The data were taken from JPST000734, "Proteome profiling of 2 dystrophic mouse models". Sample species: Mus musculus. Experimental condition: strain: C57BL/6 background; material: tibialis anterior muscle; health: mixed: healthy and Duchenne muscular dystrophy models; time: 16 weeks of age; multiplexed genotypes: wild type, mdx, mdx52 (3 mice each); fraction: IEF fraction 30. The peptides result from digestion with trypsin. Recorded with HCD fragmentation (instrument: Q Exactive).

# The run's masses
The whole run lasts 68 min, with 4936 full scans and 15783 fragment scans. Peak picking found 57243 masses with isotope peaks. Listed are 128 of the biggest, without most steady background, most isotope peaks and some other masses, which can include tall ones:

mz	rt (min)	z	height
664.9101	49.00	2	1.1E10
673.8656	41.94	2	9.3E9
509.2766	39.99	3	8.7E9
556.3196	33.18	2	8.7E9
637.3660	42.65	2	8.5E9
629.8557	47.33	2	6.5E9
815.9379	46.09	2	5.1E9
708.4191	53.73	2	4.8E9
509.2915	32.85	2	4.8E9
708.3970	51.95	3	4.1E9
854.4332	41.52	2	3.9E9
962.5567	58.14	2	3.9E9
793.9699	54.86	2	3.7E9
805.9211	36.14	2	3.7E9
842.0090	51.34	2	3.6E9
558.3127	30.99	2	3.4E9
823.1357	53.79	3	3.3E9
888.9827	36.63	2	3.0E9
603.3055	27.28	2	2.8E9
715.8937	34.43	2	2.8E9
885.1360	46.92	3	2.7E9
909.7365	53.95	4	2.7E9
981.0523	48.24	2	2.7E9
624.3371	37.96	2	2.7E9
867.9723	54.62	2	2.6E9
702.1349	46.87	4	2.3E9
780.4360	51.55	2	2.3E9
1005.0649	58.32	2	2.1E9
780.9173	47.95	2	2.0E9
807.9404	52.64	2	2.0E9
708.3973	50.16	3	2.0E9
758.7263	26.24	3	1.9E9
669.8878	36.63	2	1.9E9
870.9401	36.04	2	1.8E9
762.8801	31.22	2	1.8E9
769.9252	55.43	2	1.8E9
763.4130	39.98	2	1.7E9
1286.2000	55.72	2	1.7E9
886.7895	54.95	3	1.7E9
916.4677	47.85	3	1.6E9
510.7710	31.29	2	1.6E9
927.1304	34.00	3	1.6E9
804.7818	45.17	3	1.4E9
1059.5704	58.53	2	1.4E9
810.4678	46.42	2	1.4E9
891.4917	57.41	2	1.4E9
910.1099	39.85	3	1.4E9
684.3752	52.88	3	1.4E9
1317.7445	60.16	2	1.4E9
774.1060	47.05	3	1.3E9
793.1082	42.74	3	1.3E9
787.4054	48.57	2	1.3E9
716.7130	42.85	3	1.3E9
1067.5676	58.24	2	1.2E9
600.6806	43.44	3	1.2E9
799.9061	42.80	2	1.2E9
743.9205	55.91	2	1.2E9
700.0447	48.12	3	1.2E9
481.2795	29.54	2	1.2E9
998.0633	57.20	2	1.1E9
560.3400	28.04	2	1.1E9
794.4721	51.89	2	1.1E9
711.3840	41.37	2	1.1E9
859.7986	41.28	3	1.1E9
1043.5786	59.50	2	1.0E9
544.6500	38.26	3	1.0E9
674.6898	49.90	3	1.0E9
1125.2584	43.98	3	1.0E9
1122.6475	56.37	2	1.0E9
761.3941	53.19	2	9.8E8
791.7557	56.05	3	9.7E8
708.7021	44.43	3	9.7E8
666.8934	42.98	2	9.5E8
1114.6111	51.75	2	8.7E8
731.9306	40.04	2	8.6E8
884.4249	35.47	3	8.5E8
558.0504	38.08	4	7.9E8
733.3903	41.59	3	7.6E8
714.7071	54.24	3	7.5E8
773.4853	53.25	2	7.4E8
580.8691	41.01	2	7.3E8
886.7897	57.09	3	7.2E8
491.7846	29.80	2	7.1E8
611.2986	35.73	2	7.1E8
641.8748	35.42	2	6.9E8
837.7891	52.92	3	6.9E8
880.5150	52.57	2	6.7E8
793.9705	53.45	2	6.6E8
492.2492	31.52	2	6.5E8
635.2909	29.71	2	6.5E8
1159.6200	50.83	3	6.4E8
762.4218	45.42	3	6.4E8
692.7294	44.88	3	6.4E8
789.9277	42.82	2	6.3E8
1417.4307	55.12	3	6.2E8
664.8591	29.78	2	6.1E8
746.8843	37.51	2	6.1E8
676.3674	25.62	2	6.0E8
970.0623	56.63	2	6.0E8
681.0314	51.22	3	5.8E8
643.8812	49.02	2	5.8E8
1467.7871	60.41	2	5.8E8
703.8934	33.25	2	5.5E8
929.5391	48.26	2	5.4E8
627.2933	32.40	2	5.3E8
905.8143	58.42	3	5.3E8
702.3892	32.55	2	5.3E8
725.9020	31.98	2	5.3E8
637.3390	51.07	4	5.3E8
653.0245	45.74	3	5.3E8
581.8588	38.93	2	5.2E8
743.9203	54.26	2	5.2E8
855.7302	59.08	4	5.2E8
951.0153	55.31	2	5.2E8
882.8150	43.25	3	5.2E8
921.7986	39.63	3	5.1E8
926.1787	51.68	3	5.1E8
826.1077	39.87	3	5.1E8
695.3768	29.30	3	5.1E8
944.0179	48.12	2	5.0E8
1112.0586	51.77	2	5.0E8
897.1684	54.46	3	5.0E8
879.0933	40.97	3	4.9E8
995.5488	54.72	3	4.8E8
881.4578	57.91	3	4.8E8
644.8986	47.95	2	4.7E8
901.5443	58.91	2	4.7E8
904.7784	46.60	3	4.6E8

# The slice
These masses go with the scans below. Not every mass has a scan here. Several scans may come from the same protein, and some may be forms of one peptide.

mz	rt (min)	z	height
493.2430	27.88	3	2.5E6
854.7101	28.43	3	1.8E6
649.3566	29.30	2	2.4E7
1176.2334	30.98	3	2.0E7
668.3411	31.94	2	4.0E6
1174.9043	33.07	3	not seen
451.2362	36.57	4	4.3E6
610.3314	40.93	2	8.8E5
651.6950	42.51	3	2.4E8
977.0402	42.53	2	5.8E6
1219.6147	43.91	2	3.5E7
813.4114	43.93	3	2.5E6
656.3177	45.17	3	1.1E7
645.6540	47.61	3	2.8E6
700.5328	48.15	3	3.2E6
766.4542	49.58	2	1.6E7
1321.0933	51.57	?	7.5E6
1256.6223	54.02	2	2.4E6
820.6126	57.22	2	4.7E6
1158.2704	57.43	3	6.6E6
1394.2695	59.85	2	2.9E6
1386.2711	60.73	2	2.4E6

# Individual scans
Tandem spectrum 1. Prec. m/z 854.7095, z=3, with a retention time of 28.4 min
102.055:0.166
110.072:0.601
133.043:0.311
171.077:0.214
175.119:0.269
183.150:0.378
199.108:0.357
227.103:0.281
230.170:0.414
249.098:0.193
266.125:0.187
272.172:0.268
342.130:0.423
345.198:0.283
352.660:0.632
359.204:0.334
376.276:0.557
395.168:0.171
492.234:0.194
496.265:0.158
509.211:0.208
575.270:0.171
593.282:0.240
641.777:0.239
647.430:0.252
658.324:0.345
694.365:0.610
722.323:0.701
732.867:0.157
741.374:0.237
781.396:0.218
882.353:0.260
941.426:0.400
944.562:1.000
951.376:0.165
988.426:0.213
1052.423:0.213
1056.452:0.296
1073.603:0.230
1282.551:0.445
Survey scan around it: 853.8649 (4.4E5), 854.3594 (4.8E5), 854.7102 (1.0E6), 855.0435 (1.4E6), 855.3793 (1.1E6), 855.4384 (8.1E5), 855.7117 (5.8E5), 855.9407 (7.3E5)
Fragment annotation:
175.119,y1 +R
272.172,y2 +P
359.204,y3 +S
496.265,y4 +H
694.365,y6 +PT
781.396,y7 +S
941.426,y8 +C(cam)
1056.452,y9 +D
1282.551,y11 +PE
641.777,y11 2+
345.198,b1 +(tmt)-D
492.234,b2 +M(ox)
593.282,b3 +T
722.323,b4 +E
882.353,b5 +C(cam)
575.270,b3-H2O
658.324,b4-CH4SO
951.376,b6-H2O
1052.423,b7-H2O
199.108,TP internal
227.103,PE internal
342.130,PED internal
102.055,immonium E
110.072,immonium H
133.043,immonium C(cam)
230.170,tag ion
Best candidate: (tmt)-DM(ox)TEC(cam)STPLPEDC(cam)SPTHSPR (0.99)

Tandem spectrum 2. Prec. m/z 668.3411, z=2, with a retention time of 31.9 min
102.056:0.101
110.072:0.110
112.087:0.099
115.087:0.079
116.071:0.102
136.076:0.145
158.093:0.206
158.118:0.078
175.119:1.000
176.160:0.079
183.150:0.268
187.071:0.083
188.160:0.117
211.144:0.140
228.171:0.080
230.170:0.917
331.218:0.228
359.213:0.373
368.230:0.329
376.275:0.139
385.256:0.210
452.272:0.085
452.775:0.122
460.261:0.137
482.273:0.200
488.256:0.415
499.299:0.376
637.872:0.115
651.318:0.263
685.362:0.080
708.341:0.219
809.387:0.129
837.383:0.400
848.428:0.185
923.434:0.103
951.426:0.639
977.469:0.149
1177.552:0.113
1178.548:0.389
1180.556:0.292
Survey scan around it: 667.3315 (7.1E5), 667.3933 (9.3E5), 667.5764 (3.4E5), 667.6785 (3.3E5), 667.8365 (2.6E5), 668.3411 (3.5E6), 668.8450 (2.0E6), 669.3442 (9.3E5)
Fragment annotation:
175.119,y1 +R
385.256,y3 +PL
499.299,y4 +N
685.362,y6 +GE
848.428,y7 +Y
977.469,y8 +E
359.213,b1 +(tmt)-E
488.256,b2 +E
651.318,b3 +Y
708.341,b4 +G
837.383,b5 +E
951.426,b6 +N
158.093,y1-NH3
368.230,y3-NH3
482.273,y4-NH3
331.218,a1
460.261,a2
809.387,a5
923.434,a6
183.150,PL-CO internal
187.071,GE internal
211.144,PL internal
102.056,immonium E
112.087,immonium R-NH3
136.076,immonium Y
230.170,tag ion
Best candidate: (tmt)-EEYGENPLR (0.99)

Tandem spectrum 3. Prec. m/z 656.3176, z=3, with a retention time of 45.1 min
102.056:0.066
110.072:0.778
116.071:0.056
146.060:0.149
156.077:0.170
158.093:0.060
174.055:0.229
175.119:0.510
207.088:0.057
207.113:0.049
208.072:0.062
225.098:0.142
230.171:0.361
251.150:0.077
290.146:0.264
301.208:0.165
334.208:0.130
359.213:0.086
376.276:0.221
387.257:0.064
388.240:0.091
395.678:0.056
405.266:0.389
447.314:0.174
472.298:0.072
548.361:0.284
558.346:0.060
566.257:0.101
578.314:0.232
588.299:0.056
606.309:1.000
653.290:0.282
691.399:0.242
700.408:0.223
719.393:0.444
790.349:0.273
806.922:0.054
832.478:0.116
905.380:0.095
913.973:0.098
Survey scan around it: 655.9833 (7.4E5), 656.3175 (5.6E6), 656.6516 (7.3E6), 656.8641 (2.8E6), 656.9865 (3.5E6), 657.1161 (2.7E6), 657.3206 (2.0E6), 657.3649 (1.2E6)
Fragment annotation:
175.119,y1 +R
290.146,y2 +D
566.257,y4 +FE
653.290,y5 +S
790.349,y6 +H
395.678,y6 2+
905.380,y7 +D
301.208,b1 +(tmt)-A
388.240,b2 +S
606.309,b3 +W(diox)
719.393,b4 +I
832.478,b5 +L
158.093,y1-NH3
588.299,b3-H2O
578.314,a3
691.399,a4
207.088,HS-H2O internal
225.098,HS internal
102.056,immonium E
110.072,immonium H
230.171,tag ion
Best candidate: (tmt)-ASW(diox)ILTEDHSFEDR (0.90)

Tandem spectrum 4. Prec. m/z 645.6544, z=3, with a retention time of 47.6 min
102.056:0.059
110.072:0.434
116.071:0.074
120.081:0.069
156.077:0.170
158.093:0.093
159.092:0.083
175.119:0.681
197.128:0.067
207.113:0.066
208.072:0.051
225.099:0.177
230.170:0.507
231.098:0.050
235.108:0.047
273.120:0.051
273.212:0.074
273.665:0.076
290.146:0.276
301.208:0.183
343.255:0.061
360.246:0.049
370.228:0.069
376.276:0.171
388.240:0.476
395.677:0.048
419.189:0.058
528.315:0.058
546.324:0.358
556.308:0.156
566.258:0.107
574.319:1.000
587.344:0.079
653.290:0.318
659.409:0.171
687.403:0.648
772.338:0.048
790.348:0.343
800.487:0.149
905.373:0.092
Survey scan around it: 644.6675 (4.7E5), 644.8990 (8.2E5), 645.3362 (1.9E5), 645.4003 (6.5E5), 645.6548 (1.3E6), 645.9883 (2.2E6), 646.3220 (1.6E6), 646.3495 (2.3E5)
Relative to scan 3, this peptide measures about 31.99 Da lighter. Recurring here: that scan's b2, y1, y2, y4, y5, y6, y6 2+ and y7. Shifted by that mass: that scan's b3 to 574.319, b4 to 687.403, b5 to 800.487.
Fragment annotation:
175.119,y1 +R
290.146,y2 +D
419.189,y3 +E
566.258,y4 +F
653.290,y5 +S
790.348,y6 +H
395.677,y6 2+
905.373,y7 +D
301.208,b1 +(tmt)-A
388.240,b2 +S
574.319,b3 +W
687.403,b4 +I
800.487,b5 +L
158.093,y1-NH3
273.120,y2-NH3
772.338,y6-H2O
370.228,b2-H2O
556.308,b3-H2O
273.212,a1
360.246,a2
546.324,a3
659.409,a4
207.113,SF-CO internal
225.099,HS internal
231.098,TE internal
235.108,SF internal
102.056,immonium E
110.072,immonium H
120.081,immonium F
159.092,immonium W
230.170,tag ion
Best candidate: (tmt)-ASWILTEDHSFEDR (0.99)

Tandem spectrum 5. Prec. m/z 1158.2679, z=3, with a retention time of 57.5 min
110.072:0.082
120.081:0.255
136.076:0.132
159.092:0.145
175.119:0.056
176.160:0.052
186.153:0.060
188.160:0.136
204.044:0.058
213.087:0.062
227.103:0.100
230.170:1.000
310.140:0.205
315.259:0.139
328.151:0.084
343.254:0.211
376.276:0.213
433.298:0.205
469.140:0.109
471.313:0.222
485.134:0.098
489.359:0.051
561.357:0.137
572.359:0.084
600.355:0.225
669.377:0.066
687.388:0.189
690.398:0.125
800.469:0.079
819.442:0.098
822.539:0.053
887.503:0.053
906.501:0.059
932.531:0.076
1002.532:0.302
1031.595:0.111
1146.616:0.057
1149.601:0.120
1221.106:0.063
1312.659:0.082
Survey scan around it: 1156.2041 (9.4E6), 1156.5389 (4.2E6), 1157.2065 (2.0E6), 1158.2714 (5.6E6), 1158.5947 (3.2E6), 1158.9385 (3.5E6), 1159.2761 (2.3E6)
Fragment annotation:
376.276,y1 +K(tmt)
433.298,y2 +G
561.357,y3 +Q
690.398,y4 +E
819.442,y5 +E
932.531,y6 +I
1031.595,y7 +V
1146.616,y8 +D
343.254,b1 +(tmt)-L
471.313,b2 +Q
600.355,b3 +E
687.388,b4 +S
800.469,b5 +I
887.503,b6 +S
1002.532,b7 +D
1149.601,b8 +F
1312.659,b9 +Y
1221.106,b16 2+
669.377,b4-H2O
315.259,a1
572.359,a3
120.081,immonium F
136.076,immonium Y
159.092,immonium W
230.170,tag ion
Best candidate: (tmt)-LQESISDFYWYYSGK(tmt)DVIEEQGK(tmt) isolated at M+1 (0.99)

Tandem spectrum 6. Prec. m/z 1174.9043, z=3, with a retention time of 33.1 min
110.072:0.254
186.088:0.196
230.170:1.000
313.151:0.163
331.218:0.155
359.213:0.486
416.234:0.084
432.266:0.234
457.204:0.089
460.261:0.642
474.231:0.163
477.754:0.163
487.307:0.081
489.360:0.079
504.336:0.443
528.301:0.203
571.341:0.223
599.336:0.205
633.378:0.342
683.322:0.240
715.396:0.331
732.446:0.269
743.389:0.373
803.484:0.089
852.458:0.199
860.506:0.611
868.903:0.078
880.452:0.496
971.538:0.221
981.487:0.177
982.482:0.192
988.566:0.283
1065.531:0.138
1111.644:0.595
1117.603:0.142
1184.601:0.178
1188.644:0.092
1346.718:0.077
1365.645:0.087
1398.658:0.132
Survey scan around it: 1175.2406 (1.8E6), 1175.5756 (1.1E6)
Fragment annotation:
504.336,y2 +K(tmt)Q
633.378,y3 +E
732.446,y4 +V
803.484,y5 +A
860.506,y6 +G
988.566,y7 +Q
1117.603,y8 +E
1188.644,y9 +A
1346.718,y11 +SA
359.213,b1 +(tmt)-E
460.261,b2 +T
743.389,b4 +PW
880.452,b5 +H
1065.531,b7 +GQ
1365.645,b10 +GQD
683.322,b10 2+
487.307,y2-NH3
971.538,y7-NH3
331.218,a1
432.266,a2
715.396,a4
852.458,a5
186.088,GQ internal
313.151,PSQ internal
110.072,immonium H
230.170,tag ion
Best candidate: (tmt)-ETPWHGQGQDQGQGPSQESAAEQGAVEK(tmt)Q (0.99)

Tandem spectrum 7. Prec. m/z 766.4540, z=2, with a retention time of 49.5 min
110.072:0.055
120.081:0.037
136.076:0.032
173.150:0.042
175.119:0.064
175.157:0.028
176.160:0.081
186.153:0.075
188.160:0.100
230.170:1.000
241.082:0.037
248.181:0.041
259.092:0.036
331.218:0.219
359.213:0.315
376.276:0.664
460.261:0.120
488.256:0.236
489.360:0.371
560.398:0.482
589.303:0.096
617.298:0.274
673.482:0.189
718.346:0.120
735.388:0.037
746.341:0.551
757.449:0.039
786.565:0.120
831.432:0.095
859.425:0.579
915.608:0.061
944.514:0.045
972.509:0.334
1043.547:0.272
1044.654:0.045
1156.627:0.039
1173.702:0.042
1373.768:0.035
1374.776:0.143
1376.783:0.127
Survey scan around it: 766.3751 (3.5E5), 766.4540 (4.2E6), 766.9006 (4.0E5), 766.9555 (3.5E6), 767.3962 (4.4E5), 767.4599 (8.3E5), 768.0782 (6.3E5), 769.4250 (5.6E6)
Fragment annotation:
376.276,y1 +K(tmt)
489.360,y2 +L
560.398,y3 +A
673.482,y4 +I
786.565,y5 +L
915.608,y6 +E
1044.654,y7 +E
1173.702,y8 +E
359.213,b1 +(tmt)-E
488.256,b2 +E
617.298,b3 +E
746.341,b4 +E
859.425,b5 +L
972.509,b6 +I
1043.547,b7 +A
1156.627,b8 +L
331.218,a1
460.261,a2
589.303,a3
718.346,a4
831.432,a5
944.514,a6
757.449,precursor-H2O 2+
241.082,EE-H2O internal
259.092,EE internal
230.170,tag ion
Best candidate: (tmt)-EEEELIALK(tmt) (0.99)

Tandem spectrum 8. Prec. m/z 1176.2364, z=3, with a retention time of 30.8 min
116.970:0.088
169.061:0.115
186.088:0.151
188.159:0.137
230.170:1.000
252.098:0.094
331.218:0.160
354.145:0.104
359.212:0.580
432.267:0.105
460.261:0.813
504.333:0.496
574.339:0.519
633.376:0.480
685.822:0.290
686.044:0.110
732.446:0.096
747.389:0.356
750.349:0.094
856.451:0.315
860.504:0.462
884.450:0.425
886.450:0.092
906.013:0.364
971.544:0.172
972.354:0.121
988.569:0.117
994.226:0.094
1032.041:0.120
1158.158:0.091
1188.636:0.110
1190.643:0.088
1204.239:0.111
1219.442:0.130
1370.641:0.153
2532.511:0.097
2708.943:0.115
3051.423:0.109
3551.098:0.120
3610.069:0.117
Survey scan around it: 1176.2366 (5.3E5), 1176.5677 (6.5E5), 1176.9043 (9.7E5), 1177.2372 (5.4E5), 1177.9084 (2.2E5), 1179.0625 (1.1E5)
Fragment annotation:
504.333,y2 +K(tmt)Q
633.376,y3 +E
732.446,y4 +V
860.504,y6 +GA
988.569,y7 +Q
1188.636,y9 +AE
359.212,b1 +(tmt)-E
460.261,b2 +T
747.389,b4 +PW(kyn)
884.450,b5 +H
971.544,y7-NH3
331.218,a1
432.267,a2
856.451,a5
186.088,GQ internal
230.170,tag ion
Best candidate: (tmt)-ETPW(kyn)HGQGQDQGQGPSQESAAEQGAVEK(tmt)Q (0.40)

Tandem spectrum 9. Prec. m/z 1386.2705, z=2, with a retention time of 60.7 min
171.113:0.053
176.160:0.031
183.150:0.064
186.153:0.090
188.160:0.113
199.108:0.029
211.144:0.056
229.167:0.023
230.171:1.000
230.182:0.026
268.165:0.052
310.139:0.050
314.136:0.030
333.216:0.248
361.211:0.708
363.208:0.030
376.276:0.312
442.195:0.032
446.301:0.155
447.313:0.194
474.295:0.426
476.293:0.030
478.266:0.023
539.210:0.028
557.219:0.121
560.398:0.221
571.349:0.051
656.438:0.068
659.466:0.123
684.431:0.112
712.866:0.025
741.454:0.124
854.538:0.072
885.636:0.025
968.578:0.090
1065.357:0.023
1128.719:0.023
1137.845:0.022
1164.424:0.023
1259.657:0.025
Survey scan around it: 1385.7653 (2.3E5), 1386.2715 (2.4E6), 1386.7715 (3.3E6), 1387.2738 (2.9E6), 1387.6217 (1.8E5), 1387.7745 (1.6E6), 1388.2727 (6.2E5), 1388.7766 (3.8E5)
Fragment annotation:
376.276,y1 +K(tmt)
447.313,y2 +A
560.398,y3 +L
659.466,y4 +V
885.636,y6 +LI
1128.719,y8 +QD
361.211,b1 +(tmt)-M
474.295,b2 +L
571.349,b3 +P
684.431,b4 +I
741.454,b5 +G
854.538,b6 +L
968.578,b7 +N
1259.657,b9 +MC(cam)
333.216,a1
446.301,a2
656.438,a4
171.113,IG internal
183.150,LP-CO internal
199.108,PT internal
211.144,LP internal
268.165,PIG internal
314.136,PTD internal
442.195,PTDQ internal
557.219,PTDQD internal
230.171,tag ion
Best candidate: (tmt)-MLPIGLNMC(cam)APTDQDLIVLAK(tmt) (0.99)

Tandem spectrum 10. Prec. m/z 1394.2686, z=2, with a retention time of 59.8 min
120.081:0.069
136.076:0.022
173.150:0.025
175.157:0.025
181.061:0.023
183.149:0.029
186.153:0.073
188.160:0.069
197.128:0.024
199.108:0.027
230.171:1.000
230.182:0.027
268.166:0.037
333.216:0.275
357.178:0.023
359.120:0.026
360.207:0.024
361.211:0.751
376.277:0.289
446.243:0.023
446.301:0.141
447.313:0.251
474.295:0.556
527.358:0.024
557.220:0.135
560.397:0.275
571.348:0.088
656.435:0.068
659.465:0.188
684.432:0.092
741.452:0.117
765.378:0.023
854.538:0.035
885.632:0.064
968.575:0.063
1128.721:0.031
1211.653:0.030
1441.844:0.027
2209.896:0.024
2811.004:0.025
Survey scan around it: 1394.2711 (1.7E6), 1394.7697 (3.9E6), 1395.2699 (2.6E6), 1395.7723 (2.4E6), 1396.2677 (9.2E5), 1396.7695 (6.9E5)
Compared with scan 9, this peptide measures about 16.00 Da heavier. Shared peaks include that scan's b6, b7, y1, y2, y3, y4, y6 and y8.
Fragment annotation:
376.277,y1 +K(tmt)
447.313,y2 +A
560.397,y3 +L
659.465,y4 +V
885.632,y6 +LI
1128.721,y8 +QD
1441.844,y11 +PTD
361.211,b1 +(tmt)-M
474.295,b2 +L
571.348,b3 +P
684.432,b4 +I
741.452,b5 +G
854.538,b6 +L
968.575,b7 +N
1211.653,b9-CH4SO
333.216,a1
446.301,a2
656.435,a4
199.108,PT internal
268.166,PIG internal
357.178,QDL internal
359.120,DQD internal
557.220,PTDQD internal
230.171,tag ion
Best candidate: (tmt)-MLPIGLNM(ox)C(cam)APTDQDLIVLAK(tmt) (0.99)

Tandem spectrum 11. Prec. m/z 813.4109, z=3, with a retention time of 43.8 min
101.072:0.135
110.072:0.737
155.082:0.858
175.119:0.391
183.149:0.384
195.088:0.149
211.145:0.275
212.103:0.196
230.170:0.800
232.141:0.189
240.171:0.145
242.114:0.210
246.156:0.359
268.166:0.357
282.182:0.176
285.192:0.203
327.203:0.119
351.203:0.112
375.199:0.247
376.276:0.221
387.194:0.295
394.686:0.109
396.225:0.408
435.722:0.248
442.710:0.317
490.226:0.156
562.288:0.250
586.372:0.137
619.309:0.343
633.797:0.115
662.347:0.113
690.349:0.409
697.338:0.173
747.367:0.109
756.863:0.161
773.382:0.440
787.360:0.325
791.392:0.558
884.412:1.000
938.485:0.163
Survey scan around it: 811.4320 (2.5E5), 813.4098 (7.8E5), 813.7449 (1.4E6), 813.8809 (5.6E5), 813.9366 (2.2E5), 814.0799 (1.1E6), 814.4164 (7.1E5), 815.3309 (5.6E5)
Fragment annotation:
175.119,y1 +R
246.156,y2 +A
375.199,y3 +E
490.226,y4 +D
787.360,y7 +PAE
884.412,y8 +P
442.710,y8 2+
562.288,b3 +(tmt)-C(cam)TA
619.309,b4 +G
690.349,b5 +A
791.392,b6 +T
773.382,b6-H2O
662.347,a5
242.114,SPG internal
268.166,PGL internal
282.182,PLA internal
396.225,PGLQ internal
101.072,immonium Q
230.170,tag ion
Best candidate: (tmt)-C(cam)TAGATPLASPGLQPPAEDEAR (0.90)

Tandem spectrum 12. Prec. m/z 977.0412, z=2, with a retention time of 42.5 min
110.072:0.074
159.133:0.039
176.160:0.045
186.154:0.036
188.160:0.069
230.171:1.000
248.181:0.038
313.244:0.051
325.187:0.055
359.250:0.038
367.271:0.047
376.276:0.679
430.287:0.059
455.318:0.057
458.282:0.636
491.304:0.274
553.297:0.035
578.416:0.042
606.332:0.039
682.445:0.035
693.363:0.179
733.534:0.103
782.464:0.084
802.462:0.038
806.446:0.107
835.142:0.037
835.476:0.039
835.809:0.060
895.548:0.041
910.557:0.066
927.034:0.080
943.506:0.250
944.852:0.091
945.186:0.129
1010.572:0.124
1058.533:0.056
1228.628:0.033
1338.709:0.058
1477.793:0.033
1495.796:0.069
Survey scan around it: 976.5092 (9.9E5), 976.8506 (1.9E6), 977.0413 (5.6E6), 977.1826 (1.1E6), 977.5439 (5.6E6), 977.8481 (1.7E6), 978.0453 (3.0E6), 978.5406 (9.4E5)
Fragment annotation:
376.276,y1 +K(tmt)
491.304,y2 +D
606.332,y3 +D
693.363,y4 +S
806.446,y5 +L
943.506,y6 +H
1058.533,y7 +D
1495.796,y11
458.282,b1 +(tmt)-K(succ)
782.464,b4 +PLN
895.548,b5 +I
1010.572,b6 +D
359.250,y1-NH3
1477.793,y11-H2O
430.287,a1
325.187,PLN internal
553.297,PLNID internal
110.072,immonium H
230.171,tag ion
Best candidate: (tmt)-K(succ)PLNIDHLSDDK(tmt) (0.90)

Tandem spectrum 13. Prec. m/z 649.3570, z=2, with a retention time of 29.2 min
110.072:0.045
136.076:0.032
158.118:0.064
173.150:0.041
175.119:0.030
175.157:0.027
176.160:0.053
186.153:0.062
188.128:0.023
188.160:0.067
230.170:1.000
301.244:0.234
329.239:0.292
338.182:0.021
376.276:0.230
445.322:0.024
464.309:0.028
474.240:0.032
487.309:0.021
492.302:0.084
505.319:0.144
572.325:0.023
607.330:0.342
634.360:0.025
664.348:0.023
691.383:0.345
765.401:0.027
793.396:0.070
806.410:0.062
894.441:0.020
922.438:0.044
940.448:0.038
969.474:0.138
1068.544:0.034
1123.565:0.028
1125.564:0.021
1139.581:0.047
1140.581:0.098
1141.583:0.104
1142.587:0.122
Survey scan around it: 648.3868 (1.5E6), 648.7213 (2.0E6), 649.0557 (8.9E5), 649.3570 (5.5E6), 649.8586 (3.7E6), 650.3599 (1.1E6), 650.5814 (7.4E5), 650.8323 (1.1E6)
Fragment annotation:
376.276,y1 +K(tmt)
505.319,y2 +E
634.360,y3 +E
691.383,y4 +G
806.410,y5 +D
969.474,y6 +Y
329.239,b1 +(tmt)-V
492.302,b2 +Y
607.330,b3 +D
664.348,b4 +G
793.396,b5 +E
922.438,b6 +E
487.309,y2-H2O
301.244,a1
464.309,a2
765.401,a5
894.441,a6
136.076,immonium Y
230.170,tag ion
Best candidate: (tmt)-VYDGEEK(tmt) (0.99)

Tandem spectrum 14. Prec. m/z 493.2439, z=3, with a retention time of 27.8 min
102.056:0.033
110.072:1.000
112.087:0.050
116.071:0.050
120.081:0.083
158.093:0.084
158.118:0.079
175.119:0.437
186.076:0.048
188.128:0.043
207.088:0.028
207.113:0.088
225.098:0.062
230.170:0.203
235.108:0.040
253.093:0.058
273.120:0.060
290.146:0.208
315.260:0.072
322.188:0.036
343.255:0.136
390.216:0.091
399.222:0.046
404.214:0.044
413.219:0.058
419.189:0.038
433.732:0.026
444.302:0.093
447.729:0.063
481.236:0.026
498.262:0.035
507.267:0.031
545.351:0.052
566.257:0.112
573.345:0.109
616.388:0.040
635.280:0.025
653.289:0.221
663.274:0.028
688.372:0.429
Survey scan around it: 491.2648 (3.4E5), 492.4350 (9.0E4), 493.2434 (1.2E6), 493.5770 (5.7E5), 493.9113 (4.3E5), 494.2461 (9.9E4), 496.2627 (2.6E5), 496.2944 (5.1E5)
Compared with scan 4, the neutral mass is about 457.23 Da lighter. Shared peaks include scan 4's y1, y2, y3, y4 and y5. Shifted by that mass: that scan's b5 to 343.255 (b1 here).
Fragment annotation:
175.119,y1 +R
290.146,y2 +D
419.189,y3 +E
566.257,y4 +F
653.289,y5 +S
343.255,b1 +(tmt)-L
444.302,b2 +T
573.345,b3 +E
688.372,b4 +D
413.219,b5 2+ +H
158.093,y1-NH3
273.120,y2-NH3
635.280,y5-H2O
404.214,b5-H2O 2+
447.729,b6-H2O 2+
315.260,a1
545.351,a3
207.088,HS-H2O internal
207.113,SF-CO internal
225.098,HS internal
235.108,SF internal
253.093,DH internal
102.056,immonium E
110.072,immonium H
112.087,immonium R-NH3
120.081,immonium F
230.170,tag ion
Best candidate: (tmt)-LTEDHSFEDR (0.99)

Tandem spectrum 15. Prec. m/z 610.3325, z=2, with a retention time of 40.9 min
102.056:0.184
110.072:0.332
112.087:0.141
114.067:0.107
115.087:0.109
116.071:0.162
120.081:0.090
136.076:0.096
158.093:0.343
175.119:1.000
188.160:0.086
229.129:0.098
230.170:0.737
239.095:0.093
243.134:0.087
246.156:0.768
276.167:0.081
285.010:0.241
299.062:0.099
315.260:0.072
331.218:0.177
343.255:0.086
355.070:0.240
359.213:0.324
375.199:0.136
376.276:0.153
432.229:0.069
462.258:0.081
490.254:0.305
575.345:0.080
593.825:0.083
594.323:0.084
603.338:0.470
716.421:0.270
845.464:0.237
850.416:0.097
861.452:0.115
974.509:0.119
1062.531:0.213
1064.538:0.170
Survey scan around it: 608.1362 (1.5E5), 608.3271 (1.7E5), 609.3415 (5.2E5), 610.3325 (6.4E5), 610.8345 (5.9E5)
Fragment annotation:
175.119,y1 +R
246.156,y2 +A
375.199,y3 +E
861.452,y7
359.213,b1 +(tmt)-E
490.254,b2 +M
603.338,b3 +L
716.421,b4 +L
845.464,b5 +E
974.509,b6 +E
158.093,y1-NH3
229.129,y2-NH3
331.218,a1
462.258,a2
575.345,a3
243.134,LE internal
102.056,immonium E
112.087,immonium R-NH3
230.170,tag ion
Best candidate: (tmt)-EMLLEEAR (0.99)

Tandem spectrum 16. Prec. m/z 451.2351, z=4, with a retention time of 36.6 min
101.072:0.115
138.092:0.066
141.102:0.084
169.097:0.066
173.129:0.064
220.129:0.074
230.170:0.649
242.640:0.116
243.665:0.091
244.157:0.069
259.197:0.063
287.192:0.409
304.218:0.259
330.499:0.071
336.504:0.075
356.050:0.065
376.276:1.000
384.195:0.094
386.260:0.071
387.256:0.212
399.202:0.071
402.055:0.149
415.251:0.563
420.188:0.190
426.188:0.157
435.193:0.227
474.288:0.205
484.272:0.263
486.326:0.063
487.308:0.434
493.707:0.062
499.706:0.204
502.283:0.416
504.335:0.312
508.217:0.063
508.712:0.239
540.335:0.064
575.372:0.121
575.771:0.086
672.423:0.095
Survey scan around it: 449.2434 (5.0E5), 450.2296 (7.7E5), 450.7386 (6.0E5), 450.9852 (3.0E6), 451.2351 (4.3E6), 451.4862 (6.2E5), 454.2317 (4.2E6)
Fragment annotation: nothing assigned
Best candidate: no reliable match

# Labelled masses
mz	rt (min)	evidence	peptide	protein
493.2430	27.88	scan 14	(tmt)-LTEDHSFEDR	Ryr1
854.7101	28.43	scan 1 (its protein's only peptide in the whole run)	(tmt)-DM(ox)TEC(cam)STPLPEDC(cam)SPTHSPR	Akap13 (rests on one peptide)
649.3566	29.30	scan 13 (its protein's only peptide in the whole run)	(tmt)-VYDGEEK(tmt)	Vps36 (rests on one peptide)
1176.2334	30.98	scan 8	(tmt)-ETPW(kyn)HGQGQDQGQGPSQESAAEQGAVEK(tmt)Q (only a guess)	Sypl2, if the peptide is right
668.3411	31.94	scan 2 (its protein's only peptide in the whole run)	(tmt)-EEYGENPLR	Dusp22 (rests on one peptide)
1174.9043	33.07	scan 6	(tmt)-ETPWHGQGQDQGQGPSQESAAEQGAVEK(tmt)Q	Sypl2
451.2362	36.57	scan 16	not assigned	-
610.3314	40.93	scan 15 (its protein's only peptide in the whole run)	(tmt)-EMLLEEAR	Ccpg1 (rests on one peptide)
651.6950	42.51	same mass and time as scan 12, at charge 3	(tmt)-K(succ)PLNIDHLSDDK(tmt)	Tnnt3
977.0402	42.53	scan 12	(tmt)-K(succ)PLNIDHLSDDK(tmt)	Tnnt3
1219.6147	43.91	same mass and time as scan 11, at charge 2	(tmt)-C(cam)TAGATPLASPGLQPPAEDEAR	Ryr1
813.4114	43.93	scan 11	(tmt)-C(cam)TAGATPLASPGLQPPAEDEAR	Ryr1
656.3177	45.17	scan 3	(tmt)-ASW(diox)ILTEDHSFEDR	Ryr1
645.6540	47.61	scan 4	(tmt)-ASWILTEDHSFEDR	Ryr1
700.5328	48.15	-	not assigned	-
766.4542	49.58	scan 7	(tmt)-EEEELIALK(tmt)	Tnnt3 (or a close relative)
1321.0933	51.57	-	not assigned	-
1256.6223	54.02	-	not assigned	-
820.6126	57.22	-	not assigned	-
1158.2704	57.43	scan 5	(tmt)-LQESISDFYWYYSGK(tmt)DVIEEQGK(tmt) isolated at M+1	Ryr1
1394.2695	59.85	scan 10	(tmt)-MLPIGLNM(ox)C(cam)APTDQDLIVLAK(tmt)	Ryr1
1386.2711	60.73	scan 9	(tmt)-MLPIGLNMC(cam)APTDQDLIVLAK(tmt)	Ryr1

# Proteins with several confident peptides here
- Scans 3, 4, 5, 9, 10, 11 and 14: 5 peptides of Ryanodine receptor 1 (Ryr1, E9PZQ0). These scans cover residues 1304-1325, 3518-3538, 3660-3673 and 3929-3951 of its 5035 residues.
- Scans 7 and 12: 2 peptides of Troponin T, fast skeletal muscle (Tnnt3, Q9QZ47). These scans cover residues 99-107 and 198-209 of its 272 residues. 1 of the peptides could also come from a close relative.